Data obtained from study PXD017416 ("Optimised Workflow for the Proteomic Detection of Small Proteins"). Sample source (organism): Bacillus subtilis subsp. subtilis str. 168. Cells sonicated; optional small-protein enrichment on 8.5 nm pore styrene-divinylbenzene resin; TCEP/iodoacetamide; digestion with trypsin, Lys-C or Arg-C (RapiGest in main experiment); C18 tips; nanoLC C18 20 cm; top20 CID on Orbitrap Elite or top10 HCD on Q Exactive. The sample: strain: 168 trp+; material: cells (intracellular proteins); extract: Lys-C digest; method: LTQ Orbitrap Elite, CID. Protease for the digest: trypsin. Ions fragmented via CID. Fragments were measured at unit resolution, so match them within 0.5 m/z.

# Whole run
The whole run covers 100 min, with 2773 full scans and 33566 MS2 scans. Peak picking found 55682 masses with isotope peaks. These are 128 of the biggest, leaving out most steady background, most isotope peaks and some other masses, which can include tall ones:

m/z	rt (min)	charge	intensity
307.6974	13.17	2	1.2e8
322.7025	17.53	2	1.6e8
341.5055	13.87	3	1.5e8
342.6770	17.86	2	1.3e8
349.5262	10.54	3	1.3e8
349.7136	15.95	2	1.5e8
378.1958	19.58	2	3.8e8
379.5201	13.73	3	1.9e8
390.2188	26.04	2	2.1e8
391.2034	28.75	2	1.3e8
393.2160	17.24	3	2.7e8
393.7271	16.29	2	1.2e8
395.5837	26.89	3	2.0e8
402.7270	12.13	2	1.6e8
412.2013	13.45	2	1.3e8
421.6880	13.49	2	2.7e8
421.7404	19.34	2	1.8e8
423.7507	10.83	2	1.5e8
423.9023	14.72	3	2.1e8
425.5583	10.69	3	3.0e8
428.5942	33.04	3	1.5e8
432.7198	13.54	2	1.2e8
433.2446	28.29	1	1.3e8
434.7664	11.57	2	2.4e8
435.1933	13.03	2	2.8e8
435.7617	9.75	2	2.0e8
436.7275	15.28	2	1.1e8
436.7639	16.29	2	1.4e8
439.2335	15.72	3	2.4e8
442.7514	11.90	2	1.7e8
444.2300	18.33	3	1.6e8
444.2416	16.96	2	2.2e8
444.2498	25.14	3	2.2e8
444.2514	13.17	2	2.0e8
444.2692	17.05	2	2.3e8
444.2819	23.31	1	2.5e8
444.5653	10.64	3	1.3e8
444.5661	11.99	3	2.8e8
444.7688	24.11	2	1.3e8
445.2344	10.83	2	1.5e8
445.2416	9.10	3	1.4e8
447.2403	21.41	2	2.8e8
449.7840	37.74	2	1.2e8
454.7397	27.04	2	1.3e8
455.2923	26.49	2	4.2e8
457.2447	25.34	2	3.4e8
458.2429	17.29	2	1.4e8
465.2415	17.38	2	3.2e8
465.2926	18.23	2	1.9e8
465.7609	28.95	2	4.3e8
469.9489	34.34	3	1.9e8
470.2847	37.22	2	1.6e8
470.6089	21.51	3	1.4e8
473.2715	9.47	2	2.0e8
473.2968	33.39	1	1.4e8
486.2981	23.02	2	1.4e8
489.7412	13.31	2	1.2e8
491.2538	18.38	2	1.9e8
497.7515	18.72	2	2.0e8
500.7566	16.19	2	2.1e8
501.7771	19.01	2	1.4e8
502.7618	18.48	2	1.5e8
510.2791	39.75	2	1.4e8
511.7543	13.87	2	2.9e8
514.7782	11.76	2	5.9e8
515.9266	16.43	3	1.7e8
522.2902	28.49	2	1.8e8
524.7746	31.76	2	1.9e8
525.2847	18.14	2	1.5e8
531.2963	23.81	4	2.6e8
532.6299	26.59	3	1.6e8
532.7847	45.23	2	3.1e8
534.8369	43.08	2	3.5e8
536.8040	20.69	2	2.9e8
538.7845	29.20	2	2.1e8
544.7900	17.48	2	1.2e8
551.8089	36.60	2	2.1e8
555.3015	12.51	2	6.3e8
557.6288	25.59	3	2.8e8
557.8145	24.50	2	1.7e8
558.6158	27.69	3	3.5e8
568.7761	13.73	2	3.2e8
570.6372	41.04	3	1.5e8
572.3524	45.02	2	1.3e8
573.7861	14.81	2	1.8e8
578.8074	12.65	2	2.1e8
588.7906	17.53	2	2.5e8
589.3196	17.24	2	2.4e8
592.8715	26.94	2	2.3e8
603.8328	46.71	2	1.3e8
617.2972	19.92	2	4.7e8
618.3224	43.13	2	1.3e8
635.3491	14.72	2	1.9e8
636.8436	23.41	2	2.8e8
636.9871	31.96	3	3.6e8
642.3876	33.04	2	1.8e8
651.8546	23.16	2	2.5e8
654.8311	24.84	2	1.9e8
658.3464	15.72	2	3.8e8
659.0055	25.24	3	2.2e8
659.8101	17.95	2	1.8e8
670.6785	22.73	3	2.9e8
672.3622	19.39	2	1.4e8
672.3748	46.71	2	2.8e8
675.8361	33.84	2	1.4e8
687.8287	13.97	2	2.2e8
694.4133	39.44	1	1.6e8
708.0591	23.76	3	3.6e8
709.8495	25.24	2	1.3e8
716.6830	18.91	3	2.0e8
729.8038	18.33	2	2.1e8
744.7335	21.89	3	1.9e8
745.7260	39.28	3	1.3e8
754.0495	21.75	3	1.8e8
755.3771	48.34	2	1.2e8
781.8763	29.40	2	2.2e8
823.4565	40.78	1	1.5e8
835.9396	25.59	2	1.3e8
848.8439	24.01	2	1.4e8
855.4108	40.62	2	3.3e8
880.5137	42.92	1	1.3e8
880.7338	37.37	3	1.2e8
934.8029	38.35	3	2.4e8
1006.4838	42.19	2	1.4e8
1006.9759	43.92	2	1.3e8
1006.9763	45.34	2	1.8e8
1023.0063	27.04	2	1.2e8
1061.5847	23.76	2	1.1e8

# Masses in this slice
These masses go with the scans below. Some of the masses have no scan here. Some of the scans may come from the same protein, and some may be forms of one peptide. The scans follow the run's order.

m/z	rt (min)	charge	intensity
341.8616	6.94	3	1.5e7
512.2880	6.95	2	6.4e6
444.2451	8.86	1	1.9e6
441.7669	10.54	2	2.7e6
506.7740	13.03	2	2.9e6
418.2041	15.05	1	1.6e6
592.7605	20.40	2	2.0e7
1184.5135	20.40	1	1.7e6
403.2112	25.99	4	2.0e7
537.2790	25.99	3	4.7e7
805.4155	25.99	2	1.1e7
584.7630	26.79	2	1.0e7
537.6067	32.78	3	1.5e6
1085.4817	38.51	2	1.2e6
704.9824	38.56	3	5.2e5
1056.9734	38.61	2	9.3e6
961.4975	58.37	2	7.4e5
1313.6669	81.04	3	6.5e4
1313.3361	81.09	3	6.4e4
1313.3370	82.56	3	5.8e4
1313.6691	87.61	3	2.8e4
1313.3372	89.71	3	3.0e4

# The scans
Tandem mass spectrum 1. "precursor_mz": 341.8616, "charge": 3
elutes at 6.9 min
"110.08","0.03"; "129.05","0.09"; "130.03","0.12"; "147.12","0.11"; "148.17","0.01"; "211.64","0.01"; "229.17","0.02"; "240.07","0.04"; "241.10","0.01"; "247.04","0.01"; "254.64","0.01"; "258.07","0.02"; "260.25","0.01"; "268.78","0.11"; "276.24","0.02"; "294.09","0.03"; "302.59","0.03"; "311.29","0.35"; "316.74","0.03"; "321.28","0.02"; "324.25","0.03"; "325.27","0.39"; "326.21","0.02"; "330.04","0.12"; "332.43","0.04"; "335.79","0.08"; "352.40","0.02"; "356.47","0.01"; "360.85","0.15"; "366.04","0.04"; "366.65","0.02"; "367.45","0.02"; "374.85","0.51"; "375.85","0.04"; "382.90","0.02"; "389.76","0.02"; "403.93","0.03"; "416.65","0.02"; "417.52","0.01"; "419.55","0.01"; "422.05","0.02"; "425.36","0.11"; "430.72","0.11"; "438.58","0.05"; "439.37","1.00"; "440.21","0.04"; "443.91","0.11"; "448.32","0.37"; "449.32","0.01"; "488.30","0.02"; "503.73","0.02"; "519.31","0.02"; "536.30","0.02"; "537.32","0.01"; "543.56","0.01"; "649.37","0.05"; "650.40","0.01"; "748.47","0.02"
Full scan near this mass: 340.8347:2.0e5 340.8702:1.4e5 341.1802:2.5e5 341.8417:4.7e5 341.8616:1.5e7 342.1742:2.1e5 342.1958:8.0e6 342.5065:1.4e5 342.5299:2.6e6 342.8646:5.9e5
Top hit: HRQNIVEK
Chance of being right: 99%
Also possible: none found
Marked peaks:
"110.08","0.03" ?; "129.05","0.09" y1-H2O; "130.03","0.12" y1-NH3; "147.12","0.11" y1; "148.17","0.01" ?; "211.64","0.01" ?; "229.17","0.02" ?; "240.07","0.04" ?; "241.10","0.01" ?; "247.04","0.01" ?; "254.64","0.01" ?; "258.07","0.02" y2-H2O; "260.25","0.01" ?; "268.78","0.11" b4++; "276.24","0.02" ?; "294.09","0.03" b2; "302.59","0.03" ?; "311.29","0.35" ?; "316.74","0.03" ?; "321.28","0.02" ?; "324.25","0.03" ?; "325.27","0.39" b5++; "326.21","0.02" ?; "330.04","0.12" ?; "332.43","0.04" ?; "335.79","0.08" parent-H2O+++; "352.40","0.02" ?; "356.47","0.01" ?; "360.85","0.15" ?; "366.04","0.04" ?; "366.65","0.02" ?; "367.45","0.02" ?; "374.85","0.51" b6++; "375.85","0.04" ?; "382.90","0.02" ?; "389.76","0.02" ?; "403.93","0.03" ?; "416.65","0.02" ?; "417.52","0.01" ?; "419.55","0.01" ?; "422.05","0.02" ?; "425.36","0.11" ?; "430.72","0.11" b7-NH3++ or b7-H2O++; "438.58","0.05" ?; "439.37","1.00" b7++; "440.21","0.04" ?; "443.91","0.11" y7++; "448.32","0.37" ?; "449.32","0.01" ?; "488.30","0.02" ?; "503.73","0.02" ?; "519.31","0.02" ?; "536.30","0.02" b4; "537.32","0.01" ?; "543.56","0.01" ?; "649.37","0.05" b5; "650.40","0.01" b5 iso1; "748.47","0.02" b6

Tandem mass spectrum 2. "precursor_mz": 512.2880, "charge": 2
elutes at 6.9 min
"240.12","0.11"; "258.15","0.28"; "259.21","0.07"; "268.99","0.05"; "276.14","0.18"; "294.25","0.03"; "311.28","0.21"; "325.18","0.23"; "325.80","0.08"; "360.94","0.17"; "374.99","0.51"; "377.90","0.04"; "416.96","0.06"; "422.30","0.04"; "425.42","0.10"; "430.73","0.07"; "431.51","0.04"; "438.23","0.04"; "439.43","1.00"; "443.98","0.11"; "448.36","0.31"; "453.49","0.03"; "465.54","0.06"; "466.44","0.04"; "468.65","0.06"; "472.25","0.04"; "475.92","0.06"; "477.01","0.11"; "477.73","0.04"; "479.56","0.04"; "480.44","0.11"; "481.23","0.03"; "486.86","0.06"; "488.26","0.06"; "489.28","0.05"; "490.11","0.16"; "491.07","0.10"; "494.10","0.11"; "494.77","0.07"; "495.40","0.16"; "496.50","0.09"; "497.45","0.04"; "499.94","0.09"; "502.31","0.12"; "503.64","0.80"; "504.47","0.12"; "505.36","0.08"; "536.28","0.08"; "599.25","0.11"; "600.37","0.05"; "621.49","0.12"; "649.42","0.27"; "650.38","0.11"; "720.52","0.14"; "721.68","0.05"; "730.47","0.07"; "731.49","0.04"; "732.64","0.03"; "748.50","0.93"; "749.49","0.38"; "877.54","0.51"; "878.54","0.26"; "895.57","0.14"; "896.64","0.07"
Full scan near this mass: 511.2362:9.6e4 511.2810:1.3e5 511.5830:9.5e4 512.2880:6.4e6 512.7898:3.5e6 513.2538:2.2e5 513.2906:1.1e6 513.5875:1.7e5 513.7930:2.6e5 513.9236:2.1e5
The same neutral mass as scan 1, in a different charge state and at about the same time. The peaks in common include scan 1's b2, b4, b5, b6, b6++, b7++ and y7++.
Top hit: HRQNIVEK
Chance of being right: 99%
Also possible: none found
Marked peaks:
"240.12","0.11" ?; "258.15","0.28" y2-H2O; "259.21","0.07" ?; "268.99","0.05" ?; "276.14","0.18" y2 or b2-H2O; "294.25","0.03" b2; "311.28","0.21" ?; "325.18","0.23" ?; "325.80","0.08" ?; "360.94","0.17" ?; "374.99","0.51" b6++; "377.90","0.04" ?; "416.96","0.06" ?; "422.30","0.04" b3; "425.42","0.10" ?; "430.73","0.07" ?; "431.51","0.04" ?; "438.23","0.04" ?; "439.43","1.00" b7++; "443.98","0.11" y7++; "448.36","0.31" ?; "453.49","0.03" ?; "465.54","0.06" ?; "466.44","0.04" ?; "468.65","0.06" ?; "472.25","0.04" ?; "475.92","0.06" ?; "477.01","0.11" ?; "477.73","0.04" ?; "479.56","0.04" ?; "480.44","0.11" ?; "481.23","0.03" ?; "486.86","0.06" ?; "488.26","0.06" ?; "489.28","0.05" ?; "490.11","0.16" ?; "491.07","0.10" ?; "494.10","0.11" ?; "494.77","0.07" ?; "495.40","0.16" ?; "496.50","0.09" ?; "497.45","0.04" ?; "499.94","0.09" ?; "502.31","0.12" ?; "503.64","0.80" parent-H2O++; "504.47","0.12" ?; "505.36","0.08" ?; "536.28","0.08" b4; "599.25","0.11" ?; "600.37","0.05" ?; "621.49","0.12" ?; "649.42","0.27" b5; "650.38","0.11" b5 iso1; "720.52","0.14" a6; "721.68","0.05" ?; "730.47","0.07" ?; "731.49","0.04" ?; "732.64","0.03" ?; "748.50","0.93" b6; "749.49","0.38" b6 iso1; "877.54","0.51" b7; "878.54","0.26" b7 iso1; "895.57","0.14" ?; "896.64","0.07" ?

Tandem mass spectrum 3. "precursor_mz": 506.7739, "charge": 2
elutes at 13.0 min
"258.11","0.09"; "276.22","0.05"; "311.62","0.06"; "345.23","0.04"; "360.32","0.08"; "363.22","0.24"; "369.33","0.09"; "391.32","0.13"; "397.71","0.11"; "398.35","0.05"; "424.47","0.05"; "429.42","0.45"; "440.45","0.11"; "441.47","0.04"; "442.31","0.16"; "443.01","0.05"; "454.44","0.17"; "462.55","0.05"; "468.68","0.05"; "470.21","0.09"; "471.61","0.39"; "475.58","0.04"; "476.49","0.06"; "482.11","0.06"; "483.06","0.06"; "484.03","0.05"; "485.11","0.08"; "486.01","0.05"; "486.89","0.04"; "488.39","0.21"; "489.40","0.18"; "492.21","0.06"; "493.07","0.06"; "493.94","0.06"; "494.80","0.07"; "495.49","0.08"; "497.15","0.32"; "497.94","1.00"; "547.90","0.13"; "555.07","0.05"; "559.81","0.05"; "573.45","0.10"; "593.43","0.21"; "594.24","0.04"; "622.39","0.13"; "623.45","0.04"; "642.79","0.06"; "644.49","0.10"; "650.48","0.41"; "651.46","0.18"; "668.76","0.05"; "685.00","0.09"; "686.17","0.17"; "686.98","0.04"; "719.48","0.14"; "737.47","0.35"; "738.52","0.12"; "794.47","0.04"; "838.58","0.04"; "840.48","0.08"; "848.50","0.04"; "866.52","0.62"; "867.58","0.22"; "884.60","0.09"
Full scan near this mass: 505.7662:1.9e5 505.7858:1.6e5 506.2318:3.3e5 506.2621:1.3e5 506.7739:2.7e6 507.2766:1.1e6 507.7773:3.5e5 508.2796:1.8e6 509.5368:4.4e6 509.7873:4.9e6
Top hit: (+26)-EGRAPISEK
Chance of being right: 70%
Also possible: something unlisted 30%
Marked peaks:
"258.11","0.09" ?; "276.22","0.05" y2; "311.62","0.06" ?; "345.23","0.04" y3-H2O; "360.32","0.08" ?; "363.22","0.24" y3; "369.33","0.09" b3; "391.32","0.13" ?; "397.71","0.11" ?; "398.35","0.05" ?; "424.47","0.05" ?; "429.42","0.45" y8++; "440.45","0.11" b4; "441.47","0.04" b4 iso1; "442.31","0.16" ?; "443.01","0.05" ?; "454.44","0.17" ?; "462.55","0.05" ?; "468.68","0.05" ?; "470.21","0.09" ?; "471.61","0.39" ?; "475.58","0.04" ?; "476.49","0.06" y4; "482.11","0.06" ?; "483.06","0.06" ?; "484.03","0.05" ?; "485.11","0.08" ?; "486.01","0.05" ?; "486.89","0.04" ?; "488.39","0.21" ?; "489.40","0.18" ?; "492.21","0.06" ?; "493.07","0.06" ?; "493.94","0.06" ?; "494.80","0.07" ?; "495.49","0.08" ?; "497.15","0.32" ?; "497.94","1.00" parent-H2O++; "547.90","0.13" ?; "555.07","0.05" ?; "559.81","0.05" ?; "573.45","0.10" y5; "593.43","0.21" ?; "594.24","0.04" ?; "622.39","0.13" ?; "623.45","0.04" ?; "642.79","0.06" ?; "644.49","0.10" y6; "650.48","0.41" b6; "651.46","0.18" b6 iso1; "668.76","0.05" ?; "685.00","0.09" ?; "686.17","0.17" ?; "686.98","0.04" ?; "719.48","0.14" b7-H2O; "737.47","0.35" b7; "738.52","0.12" b7 iso1; "794.47","0.04" ?; "838.58","0.04" a8; "840.48","0.08" ?; "848.50","0.04" b8-H2O; "866.52","0.62" b8; "867.58","0.22" b8 iso1; "884.60","0.09" ?

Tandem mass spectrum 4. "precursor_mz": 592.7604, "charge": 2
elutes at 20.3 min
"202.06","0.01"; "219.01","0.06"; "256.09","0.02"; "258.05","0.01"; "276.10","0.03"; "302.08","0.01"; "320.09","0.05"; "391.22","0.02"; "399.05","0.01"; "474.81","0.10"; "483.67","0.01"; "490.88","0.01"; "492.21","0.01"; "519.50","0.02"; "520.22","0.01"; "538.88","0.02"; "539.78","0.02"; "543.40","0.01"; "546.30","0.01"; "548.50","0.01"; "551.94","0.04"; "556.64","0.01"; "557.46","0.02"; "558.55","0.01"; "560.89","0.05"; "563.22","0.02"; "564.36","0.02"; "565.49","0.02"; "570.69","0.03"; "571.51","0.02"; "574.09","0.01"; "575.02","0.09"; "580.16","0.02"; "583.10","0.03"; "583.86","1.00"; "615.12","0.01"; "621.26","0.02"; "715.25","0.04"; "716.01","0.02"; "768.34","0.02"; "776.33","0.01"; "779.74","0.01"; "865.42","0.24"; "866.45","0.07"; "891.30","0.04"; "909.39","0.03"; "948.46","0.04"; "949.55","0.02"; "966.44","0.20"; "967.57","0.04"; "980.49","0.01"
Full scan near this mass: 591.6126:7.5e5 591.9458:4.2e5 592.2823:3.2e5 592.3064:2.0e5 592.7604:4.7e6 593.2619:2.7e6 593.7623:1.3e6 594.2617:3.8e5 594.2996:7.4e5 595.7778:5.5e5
Top hit: AM(ox)TPFTEDEK
Chance of being right: 99%
Also possible: none found
Marked peaks:
"202.06","0.01" ?; "219.01","0.06" b2; "256.09","0.02" ?; "258.05","0.01" ?; "276.10","0.03" y2; "302.08","0.01" ?; "320.09","0.05" b3; "391.22","0.02" y3; "399.05","0.01" ?; "474.81","0.10" y8-H2O++; "483.67","0.01" ?; "490.88","0.01" ?; "492.21","0.01" ?; "519.50","0.02" ?; "520.22","0.01" ?; "538.88","0.02" ?; "539.78","0.02" ?; "543.40","0.01" ?; "546.30","0.01" ?; "548.50","0.01" ?; "551.94","0.04" ?; "556.64","0.01" ?; "557.46","0.02" y9++; "558.55","0.01" ?; "560.89","0.05" ?; "563.22","0.02" ?; "564.36","0.02" ?; "565.49","0.02" ?; "570.69","0.03" ?; "571.51","0.02" ?; "574.09","0.01" ?; "575.02","0.09" ?; "580.16","0.02" ?; "583.10","0.03" ?; "583.86","1.00" parent-H2O++; "615.12","0.01" ?; "621.26","0.02" y5; "715.25","0.04" ?; "716.01","0.02" ?; "768.34","0.02" ?; "776.33","0.01" ?; "779.74","0.01" ?; "865.42","0.24" y7; "866.45","0.07" y7 iso1; "891.30","0.04" b8-H2O; "909.39","0.03" b8; "948.46","0.04" y8-H2O; "949.55","0.02" y8-H2O iso1; "966.44","0.20" y8; "967.57","0.04" y8 iso1; "980.49","0.01" ?

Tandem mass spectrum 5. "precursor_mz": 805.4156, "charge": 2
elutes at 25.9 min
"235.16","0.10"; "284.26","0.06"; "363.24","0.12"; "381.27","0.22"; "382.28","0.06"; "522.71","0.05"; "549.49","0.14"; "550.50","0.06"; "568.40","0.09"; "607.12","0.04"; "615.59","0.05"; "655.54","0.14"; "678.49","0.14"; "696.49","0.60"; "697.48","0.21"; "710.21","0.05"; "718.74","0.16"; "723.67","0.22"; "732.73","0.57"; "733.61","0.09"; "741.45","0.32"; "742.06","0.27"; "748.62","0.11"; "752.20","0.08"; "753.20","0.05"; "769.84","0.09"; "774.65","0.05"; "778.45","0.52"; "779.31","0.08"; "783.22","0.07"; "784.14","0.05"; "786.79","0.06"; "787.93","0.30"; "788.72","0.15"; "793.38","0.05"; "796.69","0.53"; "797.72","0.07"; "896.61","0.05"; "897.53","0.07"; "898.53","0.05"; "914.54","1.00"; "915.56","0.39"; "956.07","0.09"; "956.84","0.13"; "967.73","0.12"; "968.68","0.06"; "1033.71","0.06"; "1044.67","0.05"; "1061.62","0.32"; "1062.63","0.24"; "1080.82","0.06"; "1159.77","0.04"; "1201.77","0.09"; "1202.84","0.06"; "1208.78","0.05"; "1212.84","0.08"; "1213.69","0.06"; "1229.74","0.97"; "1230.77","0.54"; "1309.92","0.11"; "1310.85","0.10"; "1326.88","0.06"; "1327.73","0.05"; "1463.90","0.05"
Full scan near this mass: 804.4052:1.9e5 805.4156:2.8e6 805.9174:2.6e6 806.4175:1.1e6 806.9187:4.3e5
Top hit: NWTQIRDFPAPHK
Chance of being right: 99%
Also possible: none found
Marked peaks:
"235.16","0.10" ?; "284.26","0.06" ?; "363.24","0.12" y3-H2O; "381.27","0.22" y3; "382.28","0.06" y3 iso1; "522.71","0.05" ?; "549.49","0.14" y5; "550.50","0.06" y5 iso1; "568.40","0.09" ?; "607.12","0.04" ?; "615.59","0.05" ?; "655.54","0.14" y11++; "678.49","0.14" y6-H2O; "696.49","0.60" y6; "697.48","0.21" y6 iso1; "710.21","0.05" ?; "718.74","0.16" ?; "723.67","0.22" ?; "732.73","0.57" b12++; "733.61","0.09" ?; "741.45","0.32" ?; "742.06","0.27" ?; "748.62","0.11" y12++; "752.20","0.08" ?; "753.20","0.05" ?; "769.84","0.09" ?; "774.65","0.05" ?; "778.45","0.52" ?; "779.31","0.08" ?; "783.22","0.07" ?; "784.14","0.05" ?; "786.79","0.06" ?; "787.93","0.30" ?; "788.72","0.15" ?; "793.38","0.05" ?; "796.69","0.53" parent-H2O++; "797.72","0.07" ?; "896.61","0.05" b7-H2O; "897.53","0.07" b7-NH3; "898.53","0.05" b7-NH3 iso1; "914.54","1.00" b7; "915.56","0.39" b7 iso1; "956.07","0.09" ?; "956.84","0.13" ?; "967.73","0.12" y8; "968.68","0.06" y8 iso1; "1033.71","0.06" a8; "1044.67","0.05" b8-NH3; "1061.62","0.32" b8; "1062.63","0.24" ?; "1080.82","0.06" y9; "1159.77","0.04" ?; "1201.77","0.09" ?; "1202.84","0.06" ?; "1208.78","0.05" y10; "1212.84","0.08" ?; "1213.69","0.06" ?; "1229.74","0.97" b10; "1230.77","0.54" b10 iso1; "1309.92","0.11" y11; "1310.85","0.10" y11 iso1; "1326.88","0.06" b11; "1327.73","0.05" b11 iso1; "1463.90","0.05" b12

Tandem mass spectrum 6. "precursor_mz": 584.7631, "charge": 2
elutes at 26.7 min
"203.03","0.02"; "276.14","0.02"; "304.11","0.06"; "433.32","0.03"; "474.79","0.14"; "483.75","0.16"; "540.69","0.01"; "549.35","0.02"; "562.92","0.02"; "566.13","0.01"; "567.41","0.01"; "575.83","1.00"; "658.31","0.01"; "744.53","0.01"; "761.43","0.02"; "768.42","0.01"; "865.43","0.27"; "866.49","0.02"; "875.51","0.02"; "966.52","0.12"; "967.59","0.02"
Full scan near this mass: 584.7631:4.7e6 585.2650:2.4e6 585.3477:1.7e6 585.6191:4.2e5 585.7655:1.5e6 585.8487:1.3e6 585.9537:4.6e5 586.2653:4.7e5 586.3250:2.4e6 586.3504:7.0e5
Relative to scan 4, the neutral mass is about 15.99 Da lighter. Shared peaks include that scan's y7 and y8. Moved by the same mass: scan 4's b2 to 203.03, b3 to 304.11.
Top hit: AMTPFTEDEK
Chance of being right: 99%
Also possible: none found
Marked peaks:
"203.03","0.02" b2; "276.14","0.02" ?; "304.11","0.06" b3; "433.32","0.03" y7++; "474.79","0.14" y8-H2O++; "483.75","0.16" y8++; "540.69","0.01" ?; "549.35","0.02" ?; "562.92","0.02" ?; "566.13","0.01" ?; "567.41","0.01" ?; "575.83","1.00" parent-H2O++; "658.31","0.01" ?; "744.53","0.01" ?; "761.43","0.02" ?; "768.42","0.01" ?; "865.43","0.27" y7; "866.49","0.02" y7 iso1; "875.51","0.02" ?; "966.52","0.12" y8; "967.59","0.02" y8 iso1

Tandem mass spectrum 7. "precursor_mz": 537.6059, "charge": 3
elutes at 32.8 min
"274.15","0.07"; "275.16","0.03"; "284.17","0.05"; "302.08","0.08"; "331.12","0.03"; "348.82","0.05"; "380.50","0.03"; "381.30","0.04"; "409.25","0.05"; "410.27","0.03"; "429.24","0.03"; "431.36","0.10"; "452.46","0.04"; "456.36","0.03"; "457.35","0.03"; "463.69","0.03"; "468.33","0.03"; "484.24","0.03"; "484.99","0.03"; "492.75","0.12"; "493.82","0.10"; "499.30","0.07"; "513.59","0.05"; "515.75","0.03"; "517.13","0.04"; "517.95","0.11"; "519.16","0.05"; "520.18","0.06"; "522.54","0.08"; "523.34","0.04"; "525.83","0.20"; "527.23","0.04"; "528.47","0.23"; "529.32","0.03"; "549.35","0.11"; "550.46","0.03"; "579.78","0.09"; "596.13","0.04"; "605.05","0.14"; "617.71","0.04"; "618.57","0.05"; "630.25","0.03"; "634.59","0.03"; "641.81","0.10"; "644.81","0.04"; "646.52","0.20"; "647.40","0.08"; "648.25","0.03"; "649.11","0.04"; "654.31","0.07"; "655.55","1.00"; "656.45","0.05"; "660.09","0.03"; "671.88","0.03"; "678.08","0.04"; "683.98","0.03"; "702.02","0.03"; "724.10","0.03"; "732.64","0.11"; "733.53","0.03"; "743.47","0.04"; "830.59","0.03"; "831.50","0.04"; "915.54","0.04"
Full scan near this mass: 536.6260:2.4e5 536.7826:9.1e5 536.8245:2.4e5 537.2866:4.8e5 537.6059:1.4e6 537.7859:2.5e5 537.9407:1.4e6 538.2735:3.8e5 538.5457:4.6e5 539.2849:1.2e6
Relative to scan 5, this peptide measures about 0.98 Da heavier. Shared peaks include that scan's b12++, y3, y5 and y11++.
Top hit: N(deam)WTQIRDFPAPHK
Chance of being right: 95%
Also possible: none found
Marked peaks:
"274.15","0.07" a2; "275.16","0.03" ?; "284.17","0.05" ?; "302.08","0.08" b2; "331.12","0.03" ?; "348.82","0.05" ?; "380.50","0.03" ?; "381.30","0.04" y3; "409.25","0.05" ?; "410.27","0.03" ?; "429.24","0.03" ?; "431.36","0.10" ?; "452.46","0.04" ?; "456.36","0.03" ?; "457.35","0.03" ?; "463.69","0.03" ?; "468.33","0.03" ?; "484.24","0.03" ?; "484.99","0.03" ?; "492.75","0.12" ?; "493.82","0.10" ?; "499.30","0.07" ?; "513.59","0.05" ?; "515.75","0.03" ?; "517.13","0.04" ?; "517.95","0.11" ?; "519.16","0.05" ?; "520.18","0.06" ?; "522.54","0.08" ?; "523.34","0.04" ?; "525.83","0.20" ?; "527.23","0.04" ?; "528.47","0.23" ?; "529.32","0.03" ?; "549.35","0.11" y5; "550.46","0.03" y5 iso1; "579.78","0.09" ?; "596.13","0.04" ?; "605.05","0.14" y10++; "617.71","0.04" ?; "618.57","0.05" ?; "630.25","0.03" ?; "634.59","0.03" ?; "641.81","0.10" ?; "644.81","0.04" ?; "646.52","0.20" y11-H2O++; "647.40","0.08" ?; "648.25","0.03" ?; "649.11","0.04" ?; "654.31","0.07" ?; "655.55","1.00" y11++; "656.45","0.05" ?; "660.09","0.03" ?; "671.88","0.03" ?; "678.08","0.04" ?; "683.98","0.03" ?; "702.02","0.03" ?; "724.10","0.03" ?; "732.64","0.11" b12++; "733.53","0.03" ?; "743.47","0.04" ?; "830.59","0.03" ?; "831.50","0.04" ?; "915.54","0.04" b7

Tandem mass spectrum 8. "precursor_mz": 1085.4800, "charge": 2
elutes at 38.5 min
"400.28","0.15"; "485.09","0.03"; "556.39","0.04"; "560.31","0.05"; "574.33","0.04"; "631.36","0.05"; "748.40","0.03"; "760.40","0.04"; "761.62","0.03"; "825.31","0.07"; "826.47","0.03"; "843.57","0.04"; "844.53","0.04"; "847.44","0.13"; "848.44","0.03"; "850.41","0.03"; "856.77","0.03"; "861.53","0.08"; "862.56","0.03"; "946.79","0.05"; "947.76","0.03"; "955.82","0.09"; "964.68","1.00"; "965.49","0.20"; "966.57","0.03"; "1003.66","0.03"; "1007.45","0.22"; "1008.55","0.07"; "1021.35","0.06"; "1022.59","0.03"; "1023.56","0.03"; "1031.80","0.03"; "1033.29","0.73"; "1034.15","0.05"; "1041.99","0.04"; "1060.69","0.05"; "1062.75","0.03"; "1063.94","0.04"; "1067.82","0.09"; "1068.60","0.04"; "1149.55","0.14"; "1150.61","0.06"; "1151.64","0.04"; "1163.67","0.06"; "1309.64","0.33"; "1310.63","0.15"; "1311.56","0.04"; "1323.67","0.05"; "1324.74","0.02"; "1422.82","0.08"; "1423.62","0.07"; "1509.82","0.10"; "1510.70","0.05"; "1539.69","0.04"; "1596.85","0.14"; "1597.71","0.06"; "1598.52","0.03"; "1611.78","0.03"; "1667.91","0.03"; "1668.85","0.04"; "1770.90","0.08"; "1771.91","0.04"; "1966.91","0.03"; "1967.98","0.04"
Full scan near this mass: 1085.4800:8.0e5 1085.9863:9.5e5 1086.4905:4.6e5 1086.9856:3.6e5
Top hit: no peptide assigned

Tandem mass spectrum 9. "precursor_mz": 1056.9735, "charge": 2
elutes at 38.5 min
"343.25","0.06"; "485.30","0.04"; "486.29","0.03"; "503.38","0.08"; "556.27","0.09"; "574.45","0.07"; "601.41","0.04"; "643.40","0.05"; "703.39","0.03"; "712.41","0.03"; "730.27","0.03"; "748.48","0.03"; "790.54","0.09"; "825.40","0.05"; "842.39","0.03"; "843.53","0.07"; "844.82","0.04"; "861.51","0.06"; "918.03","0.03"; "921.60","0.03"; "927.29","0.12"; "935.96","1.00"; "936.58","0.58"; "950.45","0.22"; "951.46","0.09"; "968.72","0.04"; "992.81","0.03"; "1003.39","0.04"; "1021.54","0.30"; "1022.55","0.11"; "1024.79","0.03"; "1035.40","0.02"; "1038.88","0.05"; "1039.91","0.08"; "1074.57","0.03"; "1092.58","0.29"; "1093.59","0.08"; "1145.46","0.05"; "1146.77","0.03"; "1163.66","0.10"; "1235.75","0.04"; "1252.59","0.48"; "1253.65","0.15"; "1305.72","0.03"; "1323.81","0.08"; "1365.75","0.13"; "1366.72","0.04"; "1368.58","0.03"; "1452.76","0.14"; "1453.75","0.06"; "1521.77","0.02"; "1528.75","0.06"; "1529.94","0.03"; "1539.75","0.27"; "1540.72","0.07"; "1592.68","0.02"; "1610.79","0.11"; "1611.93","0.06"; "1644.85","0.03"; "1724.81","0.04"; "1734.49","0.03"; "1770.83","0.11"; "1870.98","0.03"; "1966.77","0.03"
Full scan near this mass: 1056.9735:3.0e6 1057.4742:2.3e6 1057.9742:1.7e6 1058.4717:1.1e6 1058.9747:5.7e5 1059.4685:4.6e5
Top hit: ELPYASSLC(cam)AAC(cam)SEAC(cam)PVK
Chance of being right: 99%
Also possible: none found
Marked peaks:
"343.25","0.06" y3; "485.30","0.04" b4-H2O; "486.29","0.03" ?; "503.38","0.08" ?; "556.27","0.09" b5-H2O or y5-H2O; "574.45","0.07" ?; "601.41","0.04" ?; "643.40","0.05" b6-H2O; "703.39","0.03" y6; "712.41","0.03" ?; "730.27","0.03" ?; "748.48","0.03" b7; "790.54","0.09" y7; "825.40","0.05" ?; "842.39","0.03" ?; "843.53","0.07" b8-H2O; "844.82","0.04" ?; "861.51","0.06" b8; "918.03","0.03" ?; "921.60","0.03" ?; "927.29","0.12" y17-H2O++; "935.96","1.00" y17++; "936.58","0.58" ?; "950.45","0.22" y8; "951.46","0.09" y8 iso1; "968.72","0.04" ?; "992.81","0.03" ?; "1003.39","0.04" ?; "1021.54","0.30" y9 or b9; "1022.55","0.11" ?; "1024.79","0.03" ?; "1035.40","0.02" ?; "1038.88","0.05" ?; "1039.91","0.08" ?; "1074.57","0.03" ?; "1092.58","0.29" y10 or b10; "1093.59","0.08" ?; "1145.46","0.05" ?; "1146.77","0.03" ?; "1163.66","0.10" b11; "1235.75","0.04" ?; "1252.59","0.48" y11; "1253.65","0.15" y11 iso1; "1305.72","0.03" b12-H2O; "1323.81","0.08" b12; "1365.75","0.13" y12; "1366.72","0.04" y12 iso1; "1368.58","0.03" ?; "1452.76","0.14" y13; "1453.75","0.06" y13 iso1; "1521.77","0.02" ?; "1528.75","0.06" ?; "1529.94","0.03" ?; "1539.75","0.27" y14 or b14; "1540.72","0.07" ?; "1592.68","0.02" ?; "1610.79","0.11" y15 or b15; "1611.93","0.06" ?; "1644.85","0.03" ?; "1724.81","0.04" ?; "1734.49","0.03" ?; "1770.83","0.11" b16; "1870.98","0.03" y17; "1966.77","0.03" ?

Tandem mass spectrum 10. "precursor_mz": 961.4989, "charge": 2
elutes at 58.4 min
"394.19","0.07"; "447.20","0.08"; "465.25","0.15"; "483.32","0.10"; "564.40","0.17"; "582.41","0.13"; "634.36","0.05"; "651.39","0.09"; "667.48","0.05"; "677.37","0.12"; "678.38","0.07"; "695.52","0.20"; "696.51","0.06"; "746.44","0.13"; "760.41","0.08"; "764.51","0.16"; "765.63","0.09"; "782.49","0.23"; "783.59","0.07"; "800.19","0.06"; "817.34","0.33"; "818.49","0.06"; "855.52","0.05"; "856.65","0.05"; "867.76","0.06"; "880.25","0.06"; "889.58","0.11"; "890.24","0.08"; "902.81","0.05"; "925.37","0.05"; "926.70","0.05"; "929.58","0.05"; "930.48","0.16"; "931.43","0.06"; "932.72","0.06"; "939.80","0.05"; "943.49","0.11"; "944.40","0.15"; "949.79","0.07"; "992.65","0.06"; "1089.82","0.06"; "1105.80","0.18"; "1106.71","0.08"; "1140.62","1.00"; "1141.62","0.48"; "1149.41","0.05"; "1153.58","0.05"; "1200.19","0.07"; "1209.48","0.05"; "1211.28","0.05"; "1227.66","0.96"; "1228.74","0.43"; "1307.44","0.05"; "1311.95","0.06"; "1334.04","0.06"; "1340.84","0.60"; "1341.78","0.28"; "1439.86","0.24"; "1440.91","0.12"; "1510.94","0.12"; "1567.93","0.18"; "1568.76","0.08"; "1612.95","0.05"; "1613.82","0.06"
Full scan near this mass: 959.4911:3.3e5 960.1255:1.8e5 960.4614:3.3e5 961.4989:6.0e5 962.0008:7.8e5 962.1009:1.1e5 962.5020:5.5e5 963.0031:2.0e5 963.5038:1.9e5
Top hit: SGPIGAVLSPLLGGYDDYK
Chance of being right: 99%
Also possible: none found
Marked peaks:
"394.19","0.07" b5-H2O; "447.20","0.08" ?; "465.25","0.15" b6-H2O; "483.32","0.10" b6; "564.40","0.17" b7-H2O; "582.41","0.13" b7; "634.36","0.05" ?; "651.39","0.09" ?; "667.48","0.05" a8; "677.37","0.12" b8-H2O; "678.38","0.07" b8-H2O iso1; "695.52","0.20" b8; "696.51","0.06" b8 iso1; "746.44","0.13" ?; "760.41","0.08" y6; "764.51","0.16" b9-H2O; "765.63","0.09" b9-H2O iso1; "782.49","0.23" b9; "783.59","0.07" b9 iso1; "800.19","0.06" ?; "817.34","0.33" y7; "818.49","0.06" y7 iso1; "855.52","0.05" ?; "856.65","0.05" ?; "867.76","0.06" ?; "880.25","0.06" ?; "889.58","0.11" y17++; "890.24","0.08" ?; "902.81","0.05" ?; "925.37","0.05" ?; "926.70","0.05" ?; "929.58","0.05" ?; "930.48","0.16" y8; "931.43","0.06" y8 iso1; "932.72","0.06" ?; "939.80","0.05" ?; "943.49","0.11" ?; "944.40","0.15" ?; "949.79","0.07" ?; "992.65","0.06" b11; "1089.82","0.06" ?; "1105.80","0.18" b12; "1106.71","0.08" b12 iso1; "1140.62","1.00" y10; "1141.62","0.48" y10 iso1; "1149.41","0.05" ?; "1153.58","0.05" ?; "1200.19","0.07" ?; "1209.48","0.05" ?; "1211.28","0.05" ?; "1227.66","0.96" y11; "1228.74","0.43" y11 iso1; "1307.44","0.05" ?; "1311.95","0.06" ?; "1334.04","0.06" ?; "1340.84","0.60" y12; "1341.78","0.28" y12 iso1; "1439.86","0.24" y13; "1440.91","0.12" y13 iso1; "1510.94","0.12" y14; "1567.93","0.18" y15; "1568.76","0.08" y15 iso1; "1612.95","0.05" b17; "1613.82","0.06" ?

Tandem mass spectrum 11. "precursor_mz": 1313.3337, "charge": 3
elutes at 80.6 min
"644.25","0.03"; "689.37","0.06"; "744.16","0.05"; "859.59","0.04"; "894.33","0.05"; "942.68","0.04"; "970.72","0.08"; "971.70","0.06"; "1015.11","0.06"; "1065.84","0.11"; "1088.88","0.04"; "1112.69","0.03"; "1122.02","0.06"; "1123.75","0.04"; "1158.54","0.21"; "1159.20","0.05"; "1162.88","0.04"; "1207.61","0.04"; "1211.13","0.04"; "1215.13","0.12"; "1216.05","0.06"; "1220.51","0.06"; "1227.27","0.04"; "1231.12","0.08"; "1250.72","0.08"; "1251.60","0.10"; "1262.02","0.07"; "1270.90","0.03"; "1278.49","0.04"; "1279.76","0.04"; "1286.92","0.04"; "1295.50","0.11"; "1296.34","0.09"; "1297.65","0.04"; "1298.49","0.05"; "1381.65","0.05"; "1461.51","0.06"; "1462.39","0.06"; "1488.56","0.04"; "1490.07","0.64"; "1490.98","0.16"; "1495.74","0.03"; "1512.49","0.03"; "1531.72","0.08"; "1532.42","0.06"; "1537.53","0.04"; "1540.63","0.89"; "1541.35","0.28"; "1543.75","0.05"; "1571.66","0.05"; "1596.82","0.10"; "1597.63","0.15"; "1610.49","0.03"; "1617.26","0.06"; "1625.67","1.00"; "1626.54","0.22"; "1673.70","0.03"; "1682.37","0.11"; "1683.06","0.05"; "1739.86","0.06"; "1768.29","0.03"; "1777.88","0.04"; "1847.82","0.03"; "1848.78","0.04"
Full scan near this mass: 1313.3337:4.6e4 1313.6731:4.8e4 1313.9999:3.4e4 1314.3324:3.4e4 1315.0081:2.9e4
Top hit: FLEADIGITGC(cam)NFAIADTGSVSLVTNEGN(deam)GRLVSTLPK
Chance of being right: 30%
Also possible: FLEADIGITGC(cam)NFAIADTGSVSLVTN(deam)EGNGRLVSTLPK 10%; something unlisted 60%
Marked peaks for the leading candidate:
"644.25","0.03" y6; "689.37","0.06" b6; "744.16","0.05" ?; "859.59","0.04" b8; "894.33","0.05" ?; "942.68","0.04" ?; "970.72","0.08" y9; "971.70","0.06" y9 iso1; "1015.11","0.06" y20++; "1065.84","0.11" y21++; "1088.88","0.04" ?; "1112.69","0.03" ?; "1122.02","0.06" ?; "1123.75","0.04" ?; "1158.54","0.21" y23++; "1159.20","0.05" ?; "1162.88","0.04" ?; "1207.61","0.04" ?; "1211.13","0.04" ?; "1215.13","0.12" y24++; "1216.05","0.06" ?; "1220.51","0.06" ?; "1227.27","0.04" ?; "1231.12","0.08" ?; "1250.72","0.08" y25++; "1251.60","0.10" ?; "1262.02","0.07" ?; "1270.90","0.03" ?; "1278.49","0.04" ?; "1279.76","0.04" ?; "1286.92","0.04" ?; "1295.50","0.11" ?; "1296.34","0.09" ?; "1297.65","0.04" ?; "1298.49","0.05" ?; "1381.65","0.05" ?; "1461.51","0.06" y28++; "1462.39","0.06" ?; "1488.56","0.04" ?; "1490.07","0.64" y29++; "1490.98","0.16" ?; "1495.74","0.03" ?; "1512.49","0.03" ?; "1531.72","0.08" y30-NH3++ or y30-H2O++; "1532.42","0.06" ?; "1537.53","0.04" ?; "1540.63","0.89" y30++; "1541.35","0.28" ?; "1543.75","0.05" ?; "1571.66","0.05" ?; "1596.82","0.10" y31++; "1597.63","0.15" ?; "1610.49","0.03" ?; "1617.26","0.06" ?; "1625.67","1.00" y32++; "1626.54","0.22" ?; "1673.70","0.03" ?; "1682.37","0.11" ?; "1683.06","0.05" ?; "1739.86","0.06" ?; "1768.29","0.03" ?; "1777.88","0.04" ?; "1847.82","0.03" b36++; "1848.78","0.04" ?

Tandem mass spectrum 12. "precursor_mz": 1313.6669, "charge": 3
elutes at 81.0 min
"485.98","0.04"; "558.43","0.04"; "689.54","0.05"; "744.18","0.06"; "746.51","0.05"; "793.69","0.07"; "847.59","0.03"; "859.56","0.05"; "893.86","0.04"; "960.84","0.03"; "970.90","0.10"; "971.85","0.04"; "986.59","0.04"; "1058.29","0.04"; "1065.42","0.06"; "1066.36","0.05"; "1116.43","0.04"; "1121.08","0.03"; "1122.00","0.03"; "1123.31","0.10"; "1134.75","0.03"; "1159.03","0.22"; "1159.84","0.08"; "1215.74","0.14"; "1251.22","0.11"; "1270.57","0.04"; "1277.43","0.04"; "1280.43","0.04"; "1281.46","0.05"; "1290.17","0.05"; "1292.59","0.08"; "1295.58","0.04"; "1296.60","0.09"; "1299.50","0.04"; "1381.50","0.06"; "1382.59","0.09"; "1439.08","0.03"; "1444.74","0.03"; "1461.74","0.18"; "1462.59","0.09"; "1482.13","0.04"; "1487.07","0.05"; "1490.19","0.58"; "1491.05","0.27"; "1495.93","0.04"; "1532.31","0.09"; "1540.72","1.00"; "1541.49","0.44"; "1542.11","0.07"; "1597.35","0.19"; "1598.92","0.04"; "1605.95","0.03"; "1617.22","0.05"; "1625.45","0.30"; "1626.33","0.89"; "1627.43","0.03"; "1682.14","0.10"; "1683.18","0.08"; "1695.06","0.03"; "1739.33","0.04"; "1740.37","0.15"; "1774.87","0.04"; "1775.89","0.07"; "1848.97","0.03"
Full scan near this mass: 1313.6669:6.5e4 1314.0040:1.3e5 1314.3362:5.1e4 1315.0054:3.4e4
Top hit: FLEADIGITGC(cam)NFAIADTGSVSLVTN(deam)EGN(deam)GRLVSTLPK
Chance of being right: 35%
Also possible: FLEADIGITGC(cam)N(deam)FAIADTGSVSLVTNEGN(deam)GRLVSTLPK 10%; something unlisted 55%
Marked peaks for the leading candidate:
"485.98","0.04" y9++; "558.43","0.04" ?; "689.54","0.05" b6; "744.18","0.06" ?; "746.51","0.05" b7; "793.69","0.07" ?; "847.59","0.03" ?; "859.56","0.05" b8; "893.86","0.04" ?; "960.84","0.03" ?; "970.90","0.10" y9; "971.85","0.04" y9 iso1; "986.59","0.04" ?; "1058.29","0.04" ?; "1065.42","0.06" ?; "1066.36","0.05" ?; "1116.43","0.04" ?; "1121.08","0.03" ?; "1122.00","0.03" ?; "1123.31","0.10" y22++; "1134.75","0.03" ?; "1159.03","0.22" y23++; "1159.84","0.08" ?; "1215.74","0.14" y24++; "1251.22","0.11" y25++; "1270.57","0.04" ?; "1277.43","0.04" b25++; "1280.43","0.04" ?; "1281.46","0.05" ?; "1290.17","0.05" ?; "1292.59","0.08" ?; "1295.58","0.04" ?; "1296.60","0.09" ?; "1299.50","0.04" ?; "1381.50","0.06" ?; "1382.59","0.09" ?; "1439.08","0.03" ?; "1444.74","0.03" ?; "1461.74","0.18" y28++; "1462.59","0.09" ?; "1482.13","0.04" ?; "1487.07","0.05" ?; "1490.19","0.58" y29++; "1491.05","0.27" ?; "1495.93","0.04" ?; "1532.31","0.09" ?; "1540.72","1.00" y30++; "1541.49","0.44" ?; "1542.11","0.07" ?; "1597.35","0.19" y31++; "1598.92","0.04" ?; "1605.95","0.03" ?; "1617.22","0.05" ?; "1625.45","0.30" y32++; "1626.33","0.89" ?; "1627.43","0.03" ?; "1682.14","0.10" y33++ or y16-H2O; "1683.18","0.08" ?; "1695.06","0.03" ?; "1739.33","0.04" ?; "1740.37","0.15" y34++; "1774.87","0.04" ?; "1775.89","0.07" ?; "1848.97","0.03" ?

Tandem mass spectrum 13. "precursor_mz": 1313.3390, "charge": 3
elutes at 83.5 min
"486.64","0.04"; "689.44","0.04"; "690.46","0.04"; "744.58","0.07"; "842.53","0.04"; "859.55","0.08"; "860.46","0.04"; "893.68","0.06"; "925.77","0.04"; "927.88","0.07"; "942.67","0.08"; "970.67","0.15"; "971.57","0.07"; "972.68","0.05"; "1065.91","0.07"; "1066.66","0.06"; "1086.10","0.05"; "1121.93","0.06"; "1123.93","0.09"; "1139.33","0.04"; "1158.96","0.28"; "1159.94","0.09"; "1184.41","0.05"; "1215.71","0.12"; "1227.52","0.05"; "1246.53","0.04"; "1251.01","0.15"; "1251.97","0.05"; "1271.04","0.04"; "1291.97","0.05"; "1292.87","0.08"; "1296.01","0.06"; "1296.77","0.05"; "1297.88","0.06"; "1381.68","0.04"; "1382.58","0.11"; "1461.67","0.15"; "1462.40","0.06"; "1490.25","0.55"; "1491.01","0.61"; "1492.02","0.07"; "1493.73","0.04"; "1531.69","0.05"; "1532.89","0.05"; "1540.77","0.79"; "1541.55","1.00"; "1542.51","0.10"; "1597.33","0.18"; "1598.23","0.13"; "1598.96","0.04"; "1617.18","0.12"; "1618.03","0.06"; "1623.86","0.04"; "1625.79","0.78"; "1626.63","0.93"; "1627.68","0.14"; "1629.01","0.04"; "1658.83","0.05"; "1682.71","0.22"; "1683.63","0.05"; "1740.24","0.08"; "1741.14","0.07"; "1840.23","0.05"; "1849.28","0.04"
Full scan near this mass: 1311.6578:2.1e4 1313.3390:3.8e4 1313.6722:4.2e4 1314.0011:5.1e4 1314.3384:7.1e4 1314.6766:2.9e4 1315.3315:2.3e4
Top hit: FLEADIGITGC(cam)NFAIADTGSVSLVTNEGN(deam)GRLVSTLPK
Chance of being right: 30%
Also possible: FLEADIGITGC(cam)NFAIADTGSVSLVTN(deam)EGNGRLVSTLPK 5%; something unlisted 65%
Marked peaks for the leading candidate:
"486.64","0.04" ?; "689.44","0.04" b6; "690.46","0.04" ?; "744.58","0.07" ?; "842.53","0.04" ?; "859.55","0.08" b8; "860.46","0.04" b8 iso1; "893.68","0.06" y17++; "925.77","0.04" ?; "927.88","0.07" ?; "942.67","0.08" ?; "970.67","0.15" y9; "971.57","0.07" y9 iso1; "972.68","0.05" ?; "1065.91","0.07" y21++; "1066.66","0.06" ?; "1086.10","0.05" ?; "1121.93","0.06" ?; "1123.93","0.09" ?; "1139.33","0.04" ?; "1158.96","0.28" y23++; "1159.94","0.09" ?; "1184.41","0.05" ?; "1215.71","0.12" ?; "1227.52","0.05" ?; "1246.53","0.04" ?; "1251.01","0.15" y25++; "1251.97","0.05" ?; "1271.04","0.04" ?; "1291.97","0.05" ?; "1292.87","0.08" ?; "1296.01","0.06" ?; "1296.77","0.05" ?; "1297.88","0.06" ?; "1381.68","0.04" ?; "1382.58","0.11" ?; "1461.67","0.15" y28++; "1462.40","0.06" ?; "1490.25","0.55" y29++; "1491.01","0.61" ?; "1492.02","0.07" ?; "1493.73","0.04" ?; "1531.69","0.05" ?; "1532.89","0.05" ?; "1540.77","0.79" y30++; "1541.55","1.00" ?; "1542.51","0.10" ?; "1597.33","0.18" ?; "1598.23","0.13" ?; "1598.96","0.04" ?; "1617.18","0.12" ?; "1618.03","0.06" ?; "1623.86","0.04" ?; "1625.79","0.78" y32++; "1626.63","0.93" ?; "1627.68","0.14" ?; "1629.01","0.04" ?; "1658.83","0.05" ?; "1682.71","0.22" ?; "1683.63","0.05" ?; "1740.24","0.08" ?; "1741.14","0.07" ?; "1840.23","0.05" ?; "1849.28","0.04" ?

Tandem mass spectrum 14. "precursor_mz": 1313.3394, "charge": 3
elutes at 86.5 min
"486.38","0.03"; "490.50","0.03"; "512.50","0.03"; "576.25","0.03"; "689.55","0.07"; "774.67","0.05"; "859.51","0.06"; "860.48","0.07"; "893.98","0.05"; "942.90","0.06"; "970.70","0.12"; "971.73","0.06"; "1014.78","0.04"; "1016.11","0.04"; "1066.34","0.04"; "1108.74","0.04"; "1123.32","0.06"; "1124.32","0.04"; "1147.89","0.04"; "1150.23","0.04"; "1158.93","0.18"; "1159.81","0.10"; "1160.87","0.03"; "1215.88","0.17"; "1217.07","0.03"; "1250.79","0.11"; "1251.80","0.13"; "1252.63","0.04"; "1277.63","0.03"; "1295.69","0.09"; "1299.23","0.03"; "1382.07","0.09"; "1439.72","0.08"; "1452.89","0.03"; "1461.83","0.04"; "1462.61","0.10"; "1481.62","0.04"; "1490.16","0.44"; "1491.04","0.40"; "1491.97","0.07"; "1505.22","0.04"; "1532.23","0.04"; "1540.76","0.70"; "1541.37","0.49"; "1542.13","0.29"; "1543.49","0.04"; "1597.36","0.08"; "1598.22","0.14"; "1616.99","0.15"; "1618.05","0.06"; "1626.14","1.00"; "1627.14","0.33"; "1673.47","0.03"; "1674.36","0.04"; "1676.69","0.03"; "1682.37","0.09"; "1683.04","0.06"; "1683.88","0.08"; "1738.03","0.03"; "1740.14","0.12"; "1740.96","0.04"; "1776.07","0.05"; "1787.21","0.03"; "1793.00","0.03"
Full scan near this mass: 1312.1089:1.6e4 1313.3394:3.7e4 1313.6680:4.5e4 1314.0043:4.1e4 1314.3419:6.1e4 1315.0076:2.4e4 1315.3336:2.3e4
Top hit: FLEADIGITGC(cam)NFAIADTGSVSLVTNEGN(deam)GRLVSTLPK
Chance of being right: 75%
Also possible: FLEADIGITGC(cam)NFAIADTGSVSLVTN(deam)EGNGRLVSTLPK 10%; something unlisted 15%
Marked peaks for the leading candidate:
"486.38","0.03" ?; "490.50","0.03" ?; "512.50","0.03" ?; "576.25","0.03" b5; "689.55","0.07" b6; "774.67","0.05" ?; "859.51","0.06" b8; "860.48","0.07" ?; "893.98","0.05" ?; "942.90","0.06" ?; "970.70","0.12" y9; "971.73","0.06" y9 iso1; "1014.78","0.04" ?; "1016.11","0.04" ?; "1066.34","0.04" ?; "1108.74","0.04" ?; "1123.32","0.06" y22++; "1124.32","0.04" ?; "1147.89","0.04" ?; "1150.23","0.04" ?; "1158.93","0.18" y23++; "1159.81","0.10" ?; "1160.87","0.03" ?; "1215.88","0.17" ?; "1217.07","0.03" ?; "1250.79","0.11" y25++; "1251.80","0.13" ?; "1252.63","0.04" ?; "1277.63","0.03" ?; "1295.69","0.09" ?; "1299.23","0.03" ?; "1382.07","0.09" ?; "1439.72","0.08" ?; "1452.89","0.03" ?; "1461.83","0.04" ?; "1462.61","0.10" ?; "1481.62","0.04" ?; "1490.16","0.44" y29++; "1491.04","0.40" ?; "1491.97","0.07" ?; "1505.22","0.04" ?; "1532.23","0.04" ?; "1540.76","0.70" y30++; "1541.37","0.49" ?; "1542.13","0.29" ?; "1543.49","0.04" ?; "1597.36","0.08" ?; "1598.22","0.14" ?; "1616.99","0.15" ?; "1618.05","0.06" ?; "1626.14","1.00" ?; "1627.14","0.33" ?; "1673.47","0.03" ?; "1674.36","0.04" ?; "1676.69","0.03" ?; "1682.37","0.09" ?; "1683.04","0.06" ?; "1683.88","0.08" ?; "1738.03","0.03" ?; "1740.14","0.12" ?; "1740.96","0.04" ?; "1776.07","0.05" ?; "1787.21","0.03" ?; "1793.00","0.03" ?

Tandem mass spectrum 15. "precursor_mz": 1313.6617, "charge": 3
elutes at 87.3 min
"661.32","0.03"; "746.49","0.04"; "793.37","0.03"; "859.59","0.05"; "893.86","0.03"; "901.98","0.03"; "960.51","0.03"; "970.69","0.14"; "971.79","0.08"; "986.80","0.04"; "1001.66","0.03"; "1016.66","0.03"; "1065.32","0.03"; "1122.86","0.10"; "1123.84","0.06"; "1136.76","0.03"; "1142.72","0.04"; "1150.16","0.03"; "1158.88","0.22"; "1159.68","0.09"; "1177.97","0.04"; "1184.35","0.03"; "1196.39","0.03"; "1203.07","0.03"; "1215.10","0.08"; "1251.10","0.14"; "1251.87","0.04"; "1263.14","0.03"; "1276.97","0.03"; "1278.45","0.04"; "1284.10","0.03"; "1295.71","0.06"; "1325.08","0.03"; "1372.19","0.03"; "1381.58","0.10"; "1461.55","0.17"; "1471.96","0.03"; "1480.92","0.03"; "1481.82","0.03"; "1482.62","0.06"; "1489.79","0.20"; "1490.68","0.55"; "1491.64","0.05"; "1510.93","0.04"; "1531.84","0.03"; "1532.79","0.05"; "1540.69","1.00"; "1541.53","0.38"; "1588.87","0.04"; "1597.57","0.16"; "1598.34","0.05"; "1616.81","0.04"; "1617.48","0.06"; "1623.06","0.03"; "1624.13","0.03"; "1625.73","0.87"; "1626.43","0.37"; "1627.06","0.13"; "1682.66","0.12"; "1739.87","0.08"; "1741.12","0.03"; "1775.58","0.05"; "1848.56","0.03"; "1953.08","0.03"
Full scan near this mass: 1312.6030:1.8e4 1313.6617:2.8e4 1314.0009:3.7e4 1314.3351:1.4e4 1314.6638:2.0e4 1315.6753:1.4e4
Top hit: FLEADIGITGC(cam)N(deam)FAIADTGSVSLVTNEGN(deam)GRLVSTLPK
Chance of being right: 45%
Also possible: FLEADIGITGC(cam)NFAIADTGSVSLVTN(deam)EGN(deam)GRLVSTLPK 30%; something unlisted 25%
Marked peaks for the leading candidate:
"661.32","0.03" ?; "746.49","0.04" b7; "793.37","0.03" ?; "859.59","0.05" b8; "893.86","0.03" ?; "901.98","0.03" ?; "960.51","0.03" b9; "970.69","0.14" y9; "971.79","0.08" y9 iso1; "986.80","0.04" y19++; "1001.66","0.03" ?; "1016.66","0.03" ?; "1065.32","0.03" ?; "1122.86","0.10" y22++; "1123.84","0.06" ?; "1136.76","0.03" ?; "1142.72","0.04" y11; "1150.16","0.03" ?; "1158.88","0.22" y23++; "1159.68","0.09" ?; "1177.97","0.04" ?; "1184.35","0.03" ?; "1196.39","0.03" ?; "1203.07","0.03" ?; "1215.10","0.08" y24++; "1251.10","0.14" y25++; "1251.87","0.04" ?; "1263.14","0.03" ?; "1276.97","0.03" ?; "1278.45","0.04" ?; "1284.10","0.03" ?; "1295.71","0.06" ?; "1325.08","0.03" ?; "1372.19","0.03" ?; "1381.58","0.10" y27++; "1461.55","0.17" y28++; "1471.96","0.03" ?; "1480.92","0.03" ?; "1481.82","0.03" ?; "1482.62","0.06" ?; "1489.79","0.20" ?; "1490.68","0.55" y29++; "1491.64","0.05" ?; "1510.93","0.04" ?; "1531.84","0.03" ?; "1532.79","0.05" ?; "1540.69","1.00" y30++; "1541.53","0.38" ?; "1588.87","0.04" ?; "1597.57","0.16" y31++; "1598.34","0.05" ?; "1616.81","0.04" ?; "1617.48","0.06" ?; "1623.06","0.03" ?; "1624.13","0.03" ?; "1625.73","0.87" y32++; "1626.43","0.37" ?; "1627.06","0.13" ?; "1682.66","0.12" y33++; "1739.87","0.08" y34++; "1741.12","0.03" ?; "1775.58","0.05" y35++; "1848.56","0.03" b36++; "1953.08","0.03" ?

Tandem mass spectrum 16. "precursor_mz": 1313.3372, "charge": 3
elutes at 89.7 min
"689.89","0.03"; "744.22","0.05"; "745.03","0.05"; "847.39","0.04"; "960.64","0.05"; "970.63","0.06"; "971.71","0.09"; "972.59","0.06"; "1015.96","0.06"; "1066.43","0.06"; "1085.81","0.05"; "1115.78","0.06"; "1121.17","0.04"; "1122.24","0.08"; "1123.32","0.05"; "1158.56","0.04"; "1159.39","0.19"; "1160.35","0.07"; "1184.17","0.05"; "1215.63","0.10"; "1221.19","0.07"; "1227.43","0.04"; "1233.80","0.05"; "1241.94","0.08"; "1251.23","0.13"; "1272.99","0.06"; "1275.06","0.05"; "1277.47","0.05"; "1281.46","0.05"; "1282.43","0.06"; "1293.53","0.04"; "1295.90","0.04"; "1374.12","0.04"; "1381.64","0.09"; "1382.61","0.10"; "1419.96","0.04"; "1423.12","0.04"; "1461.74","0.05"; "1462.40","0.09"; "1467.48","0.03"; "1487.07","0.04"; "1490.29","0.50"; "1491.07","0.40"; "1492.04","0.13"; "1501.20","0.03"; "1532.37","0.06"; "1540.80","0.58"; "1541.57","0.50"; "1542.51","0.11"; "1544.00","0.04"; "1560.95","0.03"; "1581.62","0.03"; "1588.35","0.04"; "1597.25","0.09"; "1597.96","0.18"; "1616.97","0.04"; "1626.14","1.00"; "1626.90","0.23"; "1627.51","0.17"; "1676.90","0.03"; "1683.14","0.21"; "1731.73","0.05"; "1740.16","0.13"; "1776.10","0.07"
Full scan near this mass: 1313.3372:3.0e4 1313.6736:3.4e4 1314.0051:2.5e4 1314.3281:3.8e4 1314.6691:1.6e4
Top hit: FLEADIGITGC(cam)NFAIADTGSVSLVTNEGN(deam)GRLVSTLPK
Chance of being right: 45%
Also possible: something unlisted 55%
Marked peaks:
"689.89","0.03" ?; "744.22","0.05" ?; "745.03","0.05" ?; "847.39","0.04" ?; "960.64","0.05" b9; "970.63","0.06" y9; "971.71","0.09" ?; "972.59","0.06" ?; "1015.96","0.06" ?; "1066.43","0.06" ?; "1085.81","0.05" y10; "1115.78","0.06" ?; "1121.17","0.04" ?; "1122.24","0.08" ?; "1123.32","0.05" ?; "1158.56","0.04" y23++; "1159.39","0.19" ?; "1160.35","0.07" ?; "1184.17","0.05" ?; "1215.63","0.10" y24++; "1221.19","0.07" ?; "1227.43","0.04" ?; "1233.80","0.05" ?; "1241.94","0.08" ?; "1251.23","0.13" ?; "1272.99","0.06" ?; "1275.06","0.05" ?; "1277.47","0.05" ?; "1281.46","0.05" ?; "1282.43","0.06" ?; "1293.53","0.04" ?; "1295.90","0.04" ?; "1374.12","0.04" ?; "1381.64","0.09" y27++; "1382.61","0.10" ?; "1419.96","0.04" ?; "1423.12","0.04" ?; "1461.74","0.05" ?; "1462.40","0.09" ?; "1467.48","0.03" ?; "1487.07","0.04" ?; "1490.29","0.50" ?; "1491.07","0.40" ?; "1492.04","0.13" ?; "1501.20","0.03" ?; "1532.37","0.06" ?; "1540.80","0.58" ?; "1541.57","0.50" ?; "1542.51","0.11" ?; "1544.00","0.04" ?; "1560.95","0.03" ?; "1581.62","0.03" ?; "1588.35","0.04" ?; "1597.25","0.09" y31++; "1597.96","0.18" ?; "1616.97","0.04" ?; "1626.14","1.00" ?; "1626.90","0.23" ?; "1627.51","0.17" ?; "1676.90","0.03" b16-NH3; "1683.14","0.21" ?; "1731.73","0.05" ?; "1740.16","0.13" ?; "1776.10","0.07" ?

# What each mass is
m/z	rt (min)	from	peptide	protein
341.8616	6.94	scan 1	HRQNIVEK	lutB
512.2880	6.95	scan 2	HRQNIVEK	lutB
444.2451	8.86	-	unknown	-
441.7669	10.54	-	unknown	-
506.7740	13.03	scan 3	(+26)-EGRAPISEK (uncertain)	lutB, if the peptide is right
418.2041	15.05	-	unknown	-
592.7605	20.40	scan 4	AM(ox)TPFTEDEK	lutB
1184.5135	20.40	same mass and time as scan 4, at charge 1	AM(ox)TPFTEDEK	lutB
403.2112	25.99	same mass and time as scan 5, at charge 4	NWTQIRDFPAPHK	lutB
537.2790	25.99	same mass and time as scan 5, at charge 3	NWTQIRDFPAPHK	lutB
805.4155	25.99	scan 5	NWTQIRDFPAPHK	lutB
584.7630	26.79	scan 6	AMTPFTEDEK	lutB
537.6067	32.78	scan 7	N(deam)WTQIRDFPAPHK	lutB
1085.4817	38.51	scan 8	unknown	-
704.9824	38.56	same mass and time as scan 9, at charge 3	ELPYASSLC(cam)AAC(cam)SEAC(cam)PVK	lutB
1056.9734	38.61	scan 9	ELPYASSLC(cam)AAC(cam)SEAC(cam)PVK	lutB
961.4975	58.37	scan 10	SGPIGAVLSPLLGGYDDYK	lutB
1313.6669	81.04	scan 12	FLEADIGITGC(cam)NFAIADTGSVSLVTN(deam)EGN(deam)GRLVSTLPK (only a guess)	lutB, if the peptide is right
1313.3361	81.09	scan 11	FLEADIGITGC(cam)NFAIADTGSVSLVTNEGN(deam)GRLVSTLPK (only a guess)	lutB, if the peptide is right
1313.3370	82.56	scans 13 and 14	FLEADIGITGC(cam)NFAIADTGSVSLVTNEGN(deam)GRLVSTLPK (site uncertain)	lutB
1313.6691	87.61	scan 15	FLEADIGITGC(cam)N(deam)FAIADTGSVSLVTNEGN(deam)GRLVSTLPK (only a guess)	lutB, if the peptide is right
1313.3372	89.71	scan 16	FLEADIGITGC(cam)NFAIADTGSVSLVTNEGN(deam)GRLVSTLPK (only a guess)	lutB, if the peptide is right

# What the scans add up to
- Scans 1, 2, 4, 5, 6, 7, 9, 10 and 14: 6 peptides of Lactate utilization protein B (lutB, O07021). These scans cover residues 197-234, 339-376, 386-393, 428-437 and 447-459 of its 479 residues. Scans 3, 11, 12, 13, 15 and 16 may belong here too.